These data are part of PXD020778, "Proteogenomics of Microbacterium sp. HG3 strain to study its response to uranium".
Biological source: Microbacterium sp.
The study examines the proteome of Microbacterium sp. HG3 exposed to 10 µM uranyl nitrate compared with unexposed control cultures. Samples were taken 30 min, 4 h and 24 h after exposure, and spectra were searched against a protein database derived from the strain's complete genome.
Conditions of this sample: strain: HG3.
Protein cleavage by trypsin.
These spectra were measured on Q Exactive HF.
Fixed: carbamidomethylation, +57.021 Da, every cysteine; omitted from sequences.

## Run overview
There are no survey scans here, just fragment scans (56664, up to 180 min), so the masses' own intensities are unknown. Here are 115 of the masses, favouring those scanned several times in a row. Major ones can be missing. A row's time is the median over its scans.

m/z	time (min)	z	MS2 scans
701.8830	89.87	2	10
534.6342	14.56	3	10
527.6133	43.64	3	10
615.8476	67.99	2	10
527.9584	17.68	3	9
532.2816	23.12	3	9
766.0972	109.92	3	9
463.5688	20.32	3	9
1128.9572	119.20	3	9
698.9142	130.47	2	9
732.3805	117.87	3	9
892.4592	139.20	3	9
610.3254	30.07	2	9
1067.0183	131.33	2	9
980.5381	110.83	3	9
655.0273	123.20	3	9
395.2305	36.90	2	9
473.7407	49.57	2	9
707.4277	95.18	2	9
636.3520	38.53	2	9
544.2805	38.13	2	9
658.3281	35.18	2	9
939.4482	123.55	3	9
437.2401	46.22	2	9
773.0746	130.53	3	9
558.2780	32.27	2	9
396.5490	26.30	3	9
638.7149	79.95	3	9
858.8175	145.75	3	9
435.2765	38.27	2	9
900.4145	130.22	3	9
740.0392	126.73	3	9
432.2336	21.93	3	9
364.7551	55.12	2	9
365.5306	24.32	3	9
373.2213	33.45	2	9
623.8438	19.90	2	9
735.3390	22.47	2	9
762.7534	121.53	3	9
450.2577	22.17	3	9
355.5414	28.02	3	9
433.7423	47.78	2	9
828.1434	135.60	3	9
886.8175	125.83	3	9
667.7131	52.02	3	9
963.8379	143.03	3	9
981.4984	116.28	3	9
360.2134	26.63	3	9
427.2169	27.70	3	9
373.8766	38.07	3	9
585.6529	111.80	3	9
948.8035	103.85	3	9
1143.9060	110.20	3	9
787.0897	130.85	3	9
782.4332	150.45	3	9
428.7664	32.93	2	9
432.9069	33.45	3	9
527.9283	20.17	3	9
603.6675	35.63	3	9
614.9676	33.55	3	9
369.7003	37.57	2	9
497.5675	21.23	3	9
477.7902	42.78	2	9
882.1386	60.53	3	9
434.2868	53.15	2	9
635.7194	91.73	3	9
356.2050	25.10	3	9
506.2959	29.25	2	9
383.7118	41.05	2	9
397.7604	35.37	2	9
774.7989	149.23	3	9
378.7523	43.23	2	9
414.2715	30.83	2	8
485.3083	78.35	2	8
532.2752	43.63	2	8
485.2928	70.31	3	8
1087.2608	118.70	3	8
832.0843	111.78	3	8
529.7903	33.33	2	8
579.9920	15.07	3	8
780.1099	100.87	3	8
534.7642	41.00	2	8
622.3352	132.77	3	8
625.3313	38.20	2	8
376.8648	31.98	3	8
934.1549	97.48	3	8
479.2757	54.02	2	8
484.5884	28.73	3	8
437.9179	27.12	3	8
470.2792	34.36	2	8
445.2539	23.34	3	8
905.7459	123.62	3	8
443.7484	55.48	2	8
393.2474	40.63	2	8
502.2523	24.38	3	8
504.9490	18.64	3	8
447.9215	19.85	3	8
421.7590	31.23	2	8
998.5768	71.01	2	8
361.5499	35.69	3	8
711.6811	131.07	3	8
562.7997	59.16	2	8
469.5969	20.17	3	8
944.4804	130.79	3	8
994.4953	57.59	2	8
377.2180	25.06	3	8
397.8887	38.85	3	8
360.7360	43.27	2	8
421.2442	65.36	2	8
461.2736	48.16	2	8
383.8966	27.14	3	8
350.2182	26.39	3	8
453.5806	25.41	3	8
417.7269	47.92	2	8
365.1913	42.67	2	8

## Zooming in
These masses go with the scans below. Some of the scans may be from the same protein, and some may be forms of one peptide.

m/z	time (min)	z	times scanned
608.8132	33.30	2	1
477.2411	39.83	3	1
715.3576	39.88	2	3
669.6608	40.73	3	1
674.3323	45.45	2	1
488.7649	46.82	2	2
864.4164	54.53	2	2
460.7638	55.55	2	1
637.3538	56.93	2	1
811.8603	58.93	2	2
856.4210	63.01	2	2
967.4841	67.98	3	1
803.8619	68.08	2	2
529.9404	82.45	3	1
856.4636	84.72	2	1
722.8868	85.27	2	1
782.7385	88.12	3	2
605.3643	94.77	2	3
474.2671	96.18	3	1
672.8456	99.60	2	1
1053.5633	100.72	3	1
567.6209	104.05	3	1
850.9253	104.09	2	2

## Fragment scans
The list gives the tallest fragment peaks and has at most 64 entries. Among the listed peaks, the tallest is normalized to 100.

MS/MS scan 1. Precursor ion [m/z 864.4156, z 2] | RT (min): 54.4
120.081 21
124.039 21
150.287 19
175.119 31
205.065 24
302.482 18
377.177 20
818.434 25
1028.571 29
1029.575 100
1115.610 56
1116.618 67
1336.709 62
Fragment assignments: 175.119 = y1 +R; 377.177 = y3 +SD; 818.434 = y8; 1028.571 = y10 +PI; 1115.610 = y11 +S; 205.065 = b2 +GM[+15.9949]; 1116.618 = y11 M+1
ID: GM[+15.9949]TSGYSPIGATIVSDR
Estimated probability: 0.90
Source protein: Aspartate aminotransferase family protein (NMQ05_13265, A0ACD4B3P0, Microbacterium maritypicum)

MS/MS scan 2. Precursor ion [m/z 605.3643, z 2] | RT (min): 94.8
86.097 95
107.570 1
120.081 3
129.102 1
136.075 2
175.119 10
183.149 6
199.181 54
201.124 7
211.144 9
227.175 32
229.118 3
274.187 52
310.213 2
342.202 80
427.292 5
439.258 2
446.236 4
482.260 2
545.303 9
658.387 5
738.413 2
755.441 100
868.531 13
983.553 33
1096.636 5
Fragment assignments: 175.119 = y1 +R; 274.187 = y2 +V; 446.236 = y4 +GD; 545.303 = y5 +V; 658.387 = y6 +L; 755.441 = y7 +P; 868.531 = y8 +L; 983.553 = y9 +D; 1096.636 = y10 +L; 227.175 = b2 +LL; 342.202 = b3 +D; 738.413 = y7-NH3; 199.181 = a2; 183.149 = internal-LP-CO; 201.124 = internal-LD-CO; 211.144 = internal-LP; 229.118 = internal-LD; 310.213 = internal-PLV; 439.258 = internal-LDLP; 482.260 = internal-PLVGD; 86.097 = imm. L/I
ID: LLDLPLVGDVR
Estimated probability: 0.85
Also possible: LLDLPIVGDVR 0.10
I/L variants: identical fragment masses.
Source protein: Aspartate aminotransferase family protein (NMQ05_13265, A0ACD4B3P0, Microbacterium maritypicum)

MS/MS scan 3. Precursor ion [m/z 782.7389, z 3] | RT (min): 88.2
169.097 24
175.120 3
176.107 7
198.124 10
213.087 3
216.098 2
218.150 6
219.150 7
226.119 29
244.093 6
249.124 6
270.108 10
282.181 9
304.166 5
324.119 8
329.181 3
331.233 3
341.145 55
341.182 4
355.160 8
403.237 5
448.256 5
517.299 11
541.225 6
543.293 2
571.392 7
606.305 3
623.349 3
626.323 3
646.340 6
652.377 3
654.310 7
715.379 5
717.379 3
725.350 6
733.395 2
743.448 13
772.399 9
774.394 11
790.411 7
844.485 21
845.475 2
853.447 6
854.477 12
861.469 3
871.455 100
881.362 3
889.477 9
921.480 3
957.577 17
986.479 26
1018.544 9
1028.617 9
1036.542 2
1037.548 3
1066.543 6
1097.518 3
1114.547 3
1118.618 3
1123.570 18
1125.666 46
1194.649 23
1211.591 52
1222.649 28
Fragment assignments: 218.150 = y2 +AK; 331.233 = y3 +L; 517.299 = y5 +GE; 646.340 = y6 +E; 717.379 = y7 +A; 774.394 = y8 +G; 871.455 = y9 +P; 986.479 = y10 +D; 1114.547 = y11 +Q; 1211.591 = y12 +P; 606.305 = y12^2; 249.124 = b2 +FT; 733.395 = b8; 790.411 = b9 +G; 889.477 = b10 +V; 1036.542 = b11 +F; 853.447 = y9-H2O; 1097.518 = y11-NH3; 715.379 = b8-H2O; 772.399 = b9-H2O; 1018.544 = b11-H2O; 216.098 = internal-TGG; 226.119 = internal-PGA; 270.108 = internal-DPG; 304.166 = internal-GVF; 329.181 = internal-TGGI; 341.145 = internal-PQD; 355.160 = internal-PGAE; 403.237 = internal-VGVF; 541.225 = internal-PGAEGE; 1037.548 = b11 M+1
ID: FTGGIGTVGVFVPQDPGAEGELAK
Estimated probability: 0.99
Probably co-isolated: TTPVRDALPDGVPALTGDVLAIR [z=3] - 175.120 = y1; 571.392 = y5; 844.485 = y8; 854.477 = b8; 957.577 = y9; 1028.617 = y10; 1123.570 = b11; 1125.666 = y11; 1222.649 = b12

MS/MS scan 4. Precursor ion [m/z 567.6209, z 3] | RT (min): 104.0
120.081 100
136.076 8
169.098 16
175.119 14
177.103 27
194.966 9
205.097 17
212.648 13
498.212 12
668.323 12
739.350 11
Fragment assignments: 175.119 = y1 +R; 498.212 = y3 +YC; 668.323 = y5 +GL; 739.350 = y6 +A; 205.097 = b2 +GF; 177.103 = a2; 169.098 = internal-PA; 120.081 = imm. F; 136.076 = imm. Y
ID: GFLSPALFEAGLYCR
Estimated probability: 0.90
Source protein: Aspartate aminotransferase family protein (NMQ05_13265, A0ACD4B3P0, Microbacterium maritypicum)

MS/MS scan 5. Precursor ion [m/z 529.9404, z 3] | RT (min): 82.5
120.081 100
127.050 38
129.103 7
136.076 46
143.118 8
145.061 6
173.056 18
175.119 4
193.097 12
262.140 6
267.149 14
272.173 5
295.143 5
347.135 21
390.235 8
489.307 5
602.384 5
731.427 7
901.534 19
Fragment assignments: 262.140 = y2 +DK; 390.235 = y3 +K; 489.307 = y4 +V; 602.384 = y5 +L; 731.427 = y6 +E; 901.534 = y8 +GI; 173.056 = b2 +GD; 129.103 = y1-H2O; 145.061 = a2; 267.149 = internal-FF-CO; 295.143 = internal-FF; 120.081 = imm. F; 136.076 = imm. Y
ID: GDGYFFGIELVKDK
Estimated probability: 0.99
Source protein: Aspartate aminotransferase family protein (NMQ05_13265, A0ACD4B3P0, Microbacterium maritypicum)

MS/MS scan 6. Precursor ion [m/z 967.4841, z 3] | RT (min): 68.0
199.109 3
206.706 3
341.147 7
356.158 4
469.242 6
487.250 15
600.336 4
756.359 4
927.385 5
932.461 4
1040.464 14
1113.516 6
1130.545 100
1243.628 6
Fragment assignments: 756.359 = y6; 1130.545 = b22^2
ID: IMPGIENAREQGIDAQGPVPADTAFFR
Estimated probability: 0.60
Also possible: anything else 0.40
Source protein: 4-hydroxythreonine-4-phosphate dehydrogenase PdxA (pdxA, A0A2T7WDI8, Microbacterium testaceum), if the peptide is right

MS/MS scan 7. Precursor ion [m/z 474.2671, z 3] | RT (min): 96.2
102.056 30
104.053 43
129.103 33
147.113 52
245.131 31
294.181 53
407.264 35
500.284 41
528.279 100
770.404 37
Fragment assignments: 147.113 = y1 +K; 294.181 = y2 +F; 407.264 = y3 +L; 528.279 = b4; 770.404 = b6 +LE; 129.103 = y1-H2O; 102.056 = a1; 500.284 = a4; 245.131 = internal-ML; 104.053 = imm. M
ID: ERELLEMLLFK
Estimated probability: 0.99
Source protein: Flagellar export chaperone FlgN (flgN, A0AAJ5VCZ5, Microbacterium maritypicum)

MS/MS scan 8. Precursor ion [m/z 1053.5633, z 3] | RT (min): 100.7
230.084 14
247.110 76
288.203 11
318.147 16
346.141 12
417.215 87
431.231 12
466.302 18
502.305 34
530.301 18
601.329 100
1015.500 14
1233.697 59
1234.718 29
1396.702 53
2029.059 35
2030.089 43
Fragment assignments: 288.203 = y2 +LR; 601.329 = y5 +PSE; 1015.500 = y9; 1396.702 = y14; 247.110 = b2 +VM[+15.9949]; 417.215 = b4 +LG; 530.301 = b5 +I; 466.302 = b5-CH4SO; 502.305 = a5; 318.147 = internal-M[+15.9949]LG; 431.231 = internal-M[+15.9949]LGI
ID: VM[+15.9949]LGIPAGLLSGLGRPVDPAAAAPTTDPSELR
Estimated probability: 0.60
Also possible: anything else 0.40

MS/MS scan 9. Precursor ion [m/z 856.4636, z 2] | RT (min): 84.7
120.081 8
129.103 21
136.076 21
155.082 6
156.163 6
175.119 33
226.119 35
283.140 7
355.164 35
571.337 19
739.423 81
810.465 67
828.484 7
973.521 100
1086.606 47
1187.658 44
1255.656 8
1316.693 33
Fragment assignments: 175.119 = y1 +R; 571.337 = y4 +PLW; 739.423 = y6 +PA; 810.465 = y7 +A; 973.521 = y8 +Y; 1086.606 = y9 +L; 1187.658 = y10 +T; 1316.693 = y11 +E; 155.082 = internal-GP; 226.119 = internal-PQ; 283.140 = internal-GPQ; 136.076 = imm. Y
ID: IGPQETLYAPAPLWR
Estimated probability: 0.99

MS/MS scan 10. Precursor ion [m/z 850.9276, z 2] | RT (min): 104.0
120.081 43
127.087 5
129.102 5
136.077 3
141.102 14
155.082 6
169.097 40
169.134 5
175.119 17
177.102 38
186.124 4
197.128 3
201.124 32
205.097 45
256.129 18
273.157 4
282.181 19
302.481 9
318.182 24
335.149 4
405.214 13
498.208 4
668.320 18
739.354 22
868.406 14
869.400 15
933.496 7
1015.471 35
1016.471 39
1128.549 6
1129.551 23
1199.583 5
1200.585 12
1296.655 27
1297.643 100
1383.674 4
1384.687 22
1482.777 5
The same neutral mass as scan 4, in a different charge state and at about the same time. Recurring here: that scan's b2, y1, y3, y5 and y6.
Fragment assignments: 175.119 = y1 +R; 335.149 = y2 +C; 498.208 = y3 +Y; 668.320 = y5 +GL; 739.354 = y6 +A; 868.406 = y7 +E; 1015.471 = y8 +F; 1128.549 = y9 +L; 1199.583 = y10 +A; 1296.655 = y11 +P; 1383.674 = y12 +S; 205.097 = b2 +GF; 318.182 = b3 +L; 405.214 = b4 +S; 177.102 = a2; 141.102 = internal-PA-CO; 169.097 = internal-PA; 201.124 = internal-LS; 256.129 = internal-SPA; 282.181 = internal-PAL; 120.081 = imm. F; 136.077 = imm. Y; 1016.471 = y8 M+1
ID: GFLSPALFEAGLYCR
Estimated probability: 0.99
Source protein: Aspartate aminotransferase family protein (NMQ05_13265, A0ACD4B3P0, Microbacterium maritypicum)

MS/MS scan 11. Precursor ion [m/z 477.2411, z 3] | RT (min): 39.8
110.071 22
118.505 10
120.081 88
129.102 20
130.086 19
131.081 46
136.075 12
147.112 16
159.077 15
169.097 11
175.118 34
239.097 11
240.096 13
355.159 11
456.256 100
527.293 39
Fragment assignments: 175.118 = y1 +R; 456.256 = y4 +PSP; 527.293 = y5 +A; 159.077 = b2 +SA; 131.081 = a2; 169.097 = internal-PA; 355.159 = internal-PAAD; 120.081 = imm. F
ID: SAFGPAADSVAPSPR
Estimated probability: 0.90

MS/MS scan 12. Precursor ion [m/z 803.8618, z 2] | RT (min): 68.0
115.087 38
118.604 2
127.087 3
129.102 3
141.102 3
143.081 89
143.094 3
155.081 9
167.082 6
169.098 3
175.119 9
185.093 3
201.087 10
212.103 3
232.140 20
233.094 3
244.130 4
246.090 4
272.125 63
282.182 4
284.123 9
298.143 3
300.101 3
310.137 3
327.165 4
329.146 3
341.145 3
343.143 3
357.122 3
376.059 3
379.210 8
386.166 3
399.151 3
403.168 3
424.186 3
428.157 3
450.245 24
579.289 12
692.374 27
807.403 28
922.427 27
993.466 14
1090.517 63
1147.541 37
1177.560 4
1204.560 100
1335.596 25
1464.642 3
Fragment assignments: 175.119 = y1 +R; 232.140 = y2 +G; 379.210 = y3 +F; 450.245 = y4 +A; 579.289 = y5 +E; 692.374 = y6 +L; 807.403 = y7 +D; 922.427 = y8 +D; 993.466 = y9 +A; 1090.517 = y10 +P; 1147.541 = y11 +G; 1204.560 = y12 +G; 1335.596 = y13 +M; 1464.642 = y14 +E; 143.081 = b2 +AA; 272.125 = b3 +E; 403.168 = b4 +M; 115.087 = a2; 244.130 = a3; 127.087 = internal-GP-CO; 141.102 = internal-PA-CO; 155.081 = internal-GP; 169.098 = internal-PA; 201.087 = internal-AE; 212.103 = internal-GGP; 246.090 = internal-MGG; 284.123 = internal-PAD; 341.145 = internal-GPAD; 343.143 = internal-MGGP; 399.151 = internal-PADD
ID: AAEMGGPADDLEAFGR
Estimated probability: 0.99
Source protein: Aspartate aminotransferase family protein (NMQ05_13265, A0ACD4B3P0, Microbacterium maritypicum)

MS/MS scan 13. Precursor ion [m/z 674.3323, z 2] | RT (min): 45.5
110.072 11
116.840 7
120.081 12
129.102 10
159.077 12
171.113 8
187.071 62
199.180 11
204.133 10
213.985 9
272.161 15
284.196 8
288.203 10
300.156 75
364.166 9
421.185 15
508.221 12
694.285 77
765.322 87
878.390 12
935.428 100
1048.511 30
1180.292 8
Fragment assignments: 204.133 = y2 +GK; 364.166 = y3 +C; 421.185 = y4 +G; 508.221 = y5 +S; 694.285 = y7 +GE; 765.322 = y8 +A; 935.428 = y10 +GL; 1048.511 = y11 +L; 187.071 = b2 +GE; 300.156 = b3 +I; 129.102 = y1-H2O; 159.077 = a2; 272.161 = a3; 171.113 = internal-LG; 284.196 = internal-ILG
ID: GEILGLAGESGCGK
Estimated probability: 0.95
Source protein: ABC transporter ATP-binding protein (NMQ05_01790, A0ACD4B7H5, Microbacterium maritypicum)

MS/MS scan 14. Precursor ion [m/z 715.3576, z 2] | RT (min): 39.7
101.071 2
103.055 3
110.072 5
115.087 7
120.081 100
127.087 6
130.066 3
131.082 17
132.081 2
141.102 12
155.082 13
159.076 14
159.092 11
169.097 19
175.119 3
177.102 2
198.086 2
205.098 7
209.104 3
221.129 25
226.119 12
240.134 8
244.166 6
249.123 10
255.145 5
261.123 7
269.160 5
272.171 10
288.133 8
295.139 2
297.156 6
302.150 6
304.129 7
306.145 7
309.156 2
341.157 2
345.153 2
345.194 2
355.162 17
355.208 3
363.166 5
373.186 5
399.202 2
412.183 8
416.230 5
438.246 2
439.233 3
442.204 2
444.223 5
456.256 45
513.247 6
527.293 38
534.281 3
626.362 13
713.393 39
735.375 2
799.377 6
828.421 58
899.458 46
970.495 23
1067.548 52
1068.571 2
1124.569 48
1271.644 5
The same neutral mass as scan 11, at another charge and at about the same time. Recurring here: scan 11's b2, y1, y4 and y5.
Fragment assignments: 175.119 = y1 +R; 272.171 = y2 +P; 456.256 = y4 +PS; 527.293 = y5 +A; 626.362 = y6 +V; 713.393 = y7 +S; 828.421 = y8 +D; 899.458 = y9 +A; 970.495 = y10 +A; 1067.548 = y11 +P; 534.281 = y11^2; 1124.569 = y12 +G; 1271.644 = y13 +F; 159.076 = b2 +SA; 306.145 = b3 +F; 363.166 = b4 +G; 255.145 = y2-NH3; 438.246 = y4-H2O; 439.233 = y4-NH3; 288.133 = b3-H2O; 345.153 = b4-H2O; 442.204 = b5-H2O; 513.247 = b6-H2O; 131.082 = a2; 127.087 = internal-GP-CO; 141.102 = internal-PA-CO; 155.082 = internal-GP; 169.097 = internal-PA; 177.102 = internal-FG-CO; 205.098 = internal-FG; 226.119 = internal-GPA; 240.134 = internal-PAA; 297.156 = internal-GPAA; 302.150 = internal-FGP; 355.162 = internal-PAAD; 373.186 = internal-AFGP; 120.081 = imm. F
ID: SAFGPAADSVAPSPR
Estimated probability: 0.99

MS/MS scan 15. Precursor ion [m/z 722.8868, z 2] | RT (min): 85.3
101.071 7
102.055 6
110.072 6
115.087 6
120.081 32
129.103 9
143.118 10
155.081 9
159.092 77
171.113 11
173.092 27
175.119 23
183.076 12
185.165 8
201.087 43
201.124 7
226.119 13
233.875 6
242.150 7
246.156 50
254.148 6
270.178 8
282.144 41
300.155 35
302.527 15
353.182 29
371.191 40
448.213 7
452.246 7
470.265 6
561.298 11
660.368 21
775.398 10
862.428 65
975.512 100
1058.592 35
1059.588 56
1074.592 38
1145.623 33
Fragment assignments: 175.119 = y1 +R; 246.156 = y2 +A; 448.213 = y4 +SD; 561.298 = y5 +L; 660.368 = y6 +V; 775.398 = y7 +D; 862.428 = y8 +S; 975.512 = y9 +L; 1074.592 = y10 +V; 1145.623 = y11 +A; 201.087 = b2 +EA; 300.155 = b3 +V; 371.191 = b4 +A; 470.265 = b5 +V; 183.076 = b2-H2O; 282.144 = b3-H2O; 353.182 = b4-H2O; 452.246 = b5-H2O; 102.055 = a1; 173.092 = a2; 143.118 = internal-AV-CO; 171.113 = internal-AV; 201.124 = internal-LS; 242.150 = internal-AVA
ID: EAVAVLSDVLSDAR
Estimated probability: 0.99
Source protein: Glycosyl hydrolase-related protein (NMQ05_16740, A0ACD4B5R0, Microbacterium maritypicum)

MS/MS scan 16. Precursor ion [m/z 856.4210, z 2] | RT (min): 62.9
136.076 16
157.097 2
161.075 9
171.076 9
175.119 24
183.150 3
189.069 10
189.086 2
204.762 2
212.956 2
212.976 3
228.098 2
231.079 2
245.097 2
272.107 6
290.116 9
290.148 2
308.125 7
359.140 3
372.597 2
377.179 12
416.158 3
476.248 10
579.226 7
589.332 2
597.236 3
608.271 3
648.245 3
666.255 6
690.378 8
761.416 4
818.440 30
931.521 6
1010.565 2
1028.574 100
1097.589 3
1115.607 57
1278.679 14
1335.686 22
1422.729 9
Compared with scan 1, this peptide measures about 15.99 Da lighter. Shared peaks include scan 1's y1, y3, y8, y10 and y11. Shifted by that mass: that scan's b2 to 189.069.
Fragment assignments: 175.119 = y1 +R; 290.148 = y2 +D; 377.179 = y3 +S; 476.248 = y4 +V; 589.332 = y5 +I; 690.378 = y6 +T; 761.416 = y7 +A; 818.440 = y8 +G; 931.521 = y9 +I; 1028.574 = y10 +P; 1115.607 = y11 +S; 1278.679 = y12 +Y; 1422.729 = y14 +SG; 189.069 = b2 +GM; 290.116 = b3 +T; 597.236 = b6 +SGY; 1010.565 = y10-H2O; 1097.589 = y11-H2O; 272.107 = b3-H2O; 359.140 = b4-H2O; 416.158 = b5-H2O; 579.226 = b6-H2O; 666.255 = b7-H2O; 161.075 = a2; 171.076 = internal-TS-H2O; 189.086 = internal-TS; 308.125 = internal-SGY; 136.076 = imm. Y
ID: GMTSGYSPIGATIVSDR
Estimated probability: 0.99
Source protein: Aspartate aminotransferase family protein (NMQ05_13265, A0ACD4B3P0, Microbacterium maritypicum)

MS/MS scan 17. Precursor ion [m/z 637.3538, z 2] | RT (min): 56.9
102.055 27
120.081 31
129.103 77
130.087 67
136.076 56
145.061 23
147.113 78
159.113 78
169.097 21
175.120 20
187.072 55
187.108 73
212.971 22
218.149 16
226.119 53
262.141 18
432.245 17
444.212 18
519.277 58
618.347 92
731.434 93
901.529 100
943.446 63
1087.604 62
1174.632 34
Fragment assignments: 147.113 = y1 +K; 262.141 = y2 +D; 432.245 = y4 +AV; 519.277 = y5 +S; 618.347 = y6 +V; 731.434 = y7 +I; 901.529 = y9 +GL; 1087.604 = y11 +GE; 1174.632 = y12 +S; 187.108 = b2 +VS; 129.103 = y1-H2O; 130.087 = y1-NH3; 169.097 = b2-H2O; 226.119 = b3-H2O; 159.113 = a2; 145.061 = internal-SG; 187.072 = internal-GE; 102.055 = imm. E
ID: VSGEGLIVSAVDK
Estimated probability: 0.99
Source protein: Glycosyl hydrolase-related protein (NMQ05_16740, A0ACD4B5R0, Microbacterium maritypicum)

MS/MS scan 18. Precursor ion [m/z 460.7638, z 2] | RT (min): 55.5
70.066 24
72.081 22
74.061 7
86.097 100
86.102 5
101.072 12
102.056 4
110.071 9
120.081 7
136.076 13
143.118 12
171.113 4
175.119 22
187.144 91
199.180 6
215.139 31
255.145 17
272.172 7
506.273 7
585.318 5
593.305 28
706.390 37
Fragment assignments: 175.119 = y1 +R; 272.172 = y2 +P; 506.273 = y4 +SF; 593.305 = y5 +S; 706.390 = y6 +L; 215.139 = b2 +TL; 255.145 = y2-NH3; 74.061 = a1; 187.144 = a2; 70.066 = imm. P; 86.097 = imm. L/I; 120.081 = imm. F
ID: TLLSSFPR
Estimated probability: 0.99
Source protein: ABC transporter ATP-binding protein (NMQ05_01790, A0ACD4B7H5, Microbacterium maritypicum)

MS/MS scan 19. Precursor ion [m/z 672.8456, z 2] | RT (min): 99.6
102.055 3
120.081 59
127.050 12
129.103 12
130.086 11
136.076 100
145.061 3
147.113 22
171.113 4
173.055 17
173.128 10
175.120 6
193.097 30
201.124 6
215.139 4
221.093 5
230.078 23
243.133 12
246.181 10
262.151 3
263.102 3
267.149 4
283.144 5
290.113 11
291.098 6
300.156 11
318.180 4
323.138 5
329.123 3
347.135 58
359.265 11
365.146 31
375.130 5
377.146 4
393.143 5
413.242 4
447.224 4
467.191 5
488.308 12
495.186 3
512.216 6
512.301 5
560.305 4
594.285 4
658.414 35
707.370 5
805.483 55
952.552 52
Compared with scan 5, this peptide measures about 243.12 Da lighter. The peaks in common include scan 5's b2. Moved by the same mass: that scan's y3 to 147.113 (y1 here), y4 to 246.181 (y2 here), y5 to 359.265 (y3 here), y6 to 488.308 (y4 here), y8 to 658.414 (y6 here).
Fragment assignments: 147.113 = y1 +K; 246.181 = y2 +V; 359.265 = y3 +L; 488.308 = y4 +E; 658.414 = y6 +GI; 805.483 = y7 +F; 952.552 = y8 +F; 173.055 = b2 +GD; 230.078 = b3 +G; 393.143 = b4 +Y; 129.103 = y1-H2O; 130.086 = y1-NH3; 375.130 = b4-H2O; 145.061 = a2; 365.146 = a4; 171.113 = internal-GI; 193.097 = internal-GY-CO; 215.139 = internal-IE-CO; 221.093 = internal-GY; 243.133 = internal-IE; 300.156 = internal-GIE; 318.180 = internal-FGI; 413.242 = internal-GIEL; 447.224 = internal-FGIE; 102.055 = imm. E; 120.081 = imm. F; 136.076 = imm. Y
ID: GDGYFFGIELVK
Estimated probability: 0.99
Source protein: Aspartate aminotransferase family protein (NMQ05_13265, A0ACD4B3P0, Microbacterium maritypicum)

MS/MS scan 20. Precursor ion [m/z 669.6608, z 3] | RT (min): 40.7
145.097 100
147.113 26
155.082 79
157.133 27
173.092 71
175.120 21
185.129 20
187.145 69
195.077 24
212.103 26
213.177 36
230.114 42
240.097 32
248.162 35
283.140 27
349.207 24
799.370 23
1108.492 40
Fragment assignments: 147.113 = y1 +K; 248.162 = y2 +T; 349.207 = y3 +T; 799.370 = y7; 1108.492 = y10 +GHD; 173.092 = b2 +AT; 155.082 = b2-H2O; 283.140 = b3-H2O; 145.097 = a2; 157.133 = internal-IA-CO; 185.129 = internal-IA; 212.103 = internal-TQ-H2O; 230.114 = internal-TQ
ID: ATQETIAALGHDTGEYTTK
Estimated probability: 0.90
Source protein: Flagellar export chaperone FlgN (flgN, A0AAJ5VCZ5, Microbacterium maritypicum)

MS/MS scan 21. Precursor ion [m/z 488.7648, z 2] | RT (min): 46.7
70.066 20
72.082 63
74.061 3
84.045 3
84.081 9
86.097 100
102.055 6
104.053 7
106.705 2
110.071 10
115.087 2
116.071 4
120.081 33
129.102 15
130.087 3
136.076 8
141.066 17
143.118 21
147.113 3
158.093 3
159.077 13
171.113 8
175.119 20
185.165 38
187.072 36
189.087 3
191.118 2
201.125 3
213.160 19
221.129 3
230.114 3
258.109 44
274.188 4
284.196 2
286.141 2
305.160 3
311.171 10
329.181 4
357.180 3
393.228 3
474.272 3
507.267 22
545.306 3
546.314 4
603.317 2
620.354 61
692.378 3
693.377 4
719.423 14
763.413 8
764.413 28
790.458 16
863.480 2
Fragment assignments: 175.119 = y1 +R; 393.228 = y3 +AF; 507.267 = y4 +N; 620.354 = y5 +I; 719.423 = y6 +V; 790.458 = y7 +A; 187.072 = b2 +AD; 258.109 = b3 +A; 357.180 = b4 +V; 158.093 = y1-NH3; 305.160 = y2-NH3; 159.077 = a2; 230.114 = a3; 329.181 = a4; 143.118 = internal-AV-CO; 171.113 = internal-AV; 286.141 = internal-DAV; 72.082 = imm. V; 86.097 = imm. L/I; 120.081 = imm. F
ID: ADAVINAFR
Estimated probability: 0.99
Source protein: PadR family transcriptional regulator (NMQ05_02115, A0ACD4B7I6, Microbacterium maritypicum)
Probably co-isolated: IVAFAAEVR [z=2] - 213.160 = b2; 274.188 = y2; 284.196 = b3; 545.306 = y5; 692.378 = y6; 763.413 = y7

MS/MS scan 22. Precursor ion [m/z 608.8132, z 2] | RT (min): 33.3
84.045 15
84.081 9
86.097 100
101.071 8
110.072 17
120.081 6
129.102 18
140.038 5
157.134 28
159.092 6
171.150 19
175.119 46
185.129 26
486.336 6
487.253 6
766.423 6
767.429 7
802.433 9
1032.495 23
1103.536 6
Fragment assignments: 175.119 = y1 +R; 486.336 = y4 +VIV; 802.433 = y8; 1032.495 = y10 +DD; 1103.536 = y11 +A; 185.129 = b2 +LA; 157.134 = a2; 86.097 = imm. L/I
ID: LADDGSGDVIVR
Estimated probability: 0.90
Source protein: Glycosyl hydrolase-related protein (NMQ05_16740, A0ACD4B5R0, Microbacterium maritypicum)

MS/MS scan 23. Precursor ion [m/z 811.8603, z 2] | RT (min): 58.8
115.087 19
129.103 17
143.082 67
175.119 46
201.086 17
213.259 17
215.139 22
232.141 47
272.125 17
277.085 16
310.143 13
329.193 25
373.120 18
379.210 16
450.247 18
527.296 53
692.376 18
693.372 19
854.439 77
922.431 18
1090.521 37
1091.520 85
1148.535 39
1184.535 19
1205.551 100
Against scan 12, the neutral mass is about 16.00 Da heavier. Recurring here: scan 12's b3, y1, y2, y3, y4, y6, y8 and y10.
Fragment assignments: 175.119 = y1 +R; 232.141 = y2 +G; 379.210 = y3 +F; 450.247 = y4 +A; 692.376 = y6 +LE; 922.431 = y8 +DD; 1090.521 = y10 +PA; 143.082 = b2 +AA; 272.125 = b3 +E; 115.087 = a2
ID: AAEM[+15.9949]GGPADDLEAFGR
Estimated probability: 0.99
Source protein: Aspartate aminotransferase family protein (NMQ05_13265, A0ACD4B3P0, Microbacterium maritypicum)

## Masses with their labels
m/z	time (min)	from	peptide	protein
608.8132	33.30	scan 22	LADDGSGDVIVR	Glycosyl hydrolase-related protein (A0ACD4B5R0)
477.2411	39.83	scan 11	SAFGPAADSVAPSPR	-
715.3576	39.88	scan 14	SAFGPAADSVAPSPR	-
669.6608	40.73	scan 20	ATQETIAALGHDTGEYTTK	flgN
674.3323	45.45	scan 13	GEILGLAGESGCGK	ABC transporter ATP-binding protein (A0ACD4B7H5)
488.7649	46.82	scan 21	ADAVINAFR	PadR family transcriptional regulator (A0ACD4B7I6)
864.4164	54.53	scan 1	GM[+15.9949]TSGYSPIGATIVSDR	Aspartate aminotransferase family protein (A0ACD4B3P0)
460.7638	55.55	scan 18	TLLSSFPR	ABC transporter ATP-binding protein (A0ACD4B7H5)
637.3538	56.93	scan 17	VSGEGLIVSAVDK	Glycosyl hydrolase-related protein (A0ACD4B5R0)
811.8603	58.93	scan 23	AAEM[+15.9949]GGPADDLEAFGR	Aspartate aminotransferase family protein (A0ACD4B3P0)
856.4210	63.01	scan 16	GMTSGYSPIGATIVSDR	Aspartate aminotransferase family protein (A0ACD4B3P0)
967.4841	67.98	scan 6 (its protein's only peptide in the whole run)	IMPGIENAREQGIDAQGPVPADTAFFR (uncertain)	pdxA, if the peptide is right (rests on one peptide)
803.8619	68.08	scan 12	AAEMGGPADDLEAFGR	Aspartate aminotransferase family protein (A0ACD4B3P0)
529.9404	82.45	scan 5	GDGYFFGIELVKDK	Aspartate aminotransferase family protein (A0ACD4B3P0)
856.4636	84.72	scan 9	IGPQETLYAPAPLWR	-
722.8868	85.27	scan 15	EAVAVLSDVLSDAR	Glycosyl hydrolase-related protein (A0ACD4B5R0)
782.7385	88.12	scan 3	FTGGIGTVGVFVPQDPGAEGELAK	-
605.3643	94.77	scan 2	LLDLPLVGDVR	Aspartate aminotransferase family protein (A0ACD4B3P0)
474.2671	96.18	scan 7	ERELLEMLLFK	flgN
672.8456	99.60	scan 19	GDGYFFGIELVK	Aspartate aminotransferase family protein (A0ACD4B3P0)
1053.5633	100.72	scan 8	VM[+15.9949]LGIPAGLLSGLGRPVDPAAAAPTTDPSELR (uncertain)	-
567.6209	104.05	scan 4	GFLSPALFEAGLYCR	Aspartate aminotransferase family protein (A0ACD4B3P0)
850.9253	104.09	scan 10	GFLSPALFEAGLYCR	Aspartate aminotransferase family protein (A0ACD4B3P0)

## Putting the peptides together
- Scans 1, 2, 4, 5, 10, 12, 16, 19 and 23: 6 peptides of Aspartate aminotransferase family protein (NMQ05_13265, A0ACD4B3P0, Microbacterium maritypicum). These scans cover residues 193-208, 295-311, 369-393 and 410-424 of its 464 residues.
- Scans 7 and 20: 2 peptides of Flagellar export chaperone FlgN (flgN, A0AAJ5VCZ5, Microbacterium maritypicum). These scans cover residues 13-23 and 126-144 of its 160 residues.
- Scans 13 and 18: 2 peptides of ABC transporter ATP-binding protein (NMQ05_01790, A0ACD4B7H5, Microbacterium maritypicum). These scans cover residues 34-47 and 257-264 of its 274 residues.
- Scans 15, 17 and 22: 3 peptides of Glycosyl hydrolase-related protein (NMQ05_16740, A0ACD4B5R0, Microbacterium maritypicum). These scans cover residues 597-610, 674-686 and 936-947 of its 1002 residues.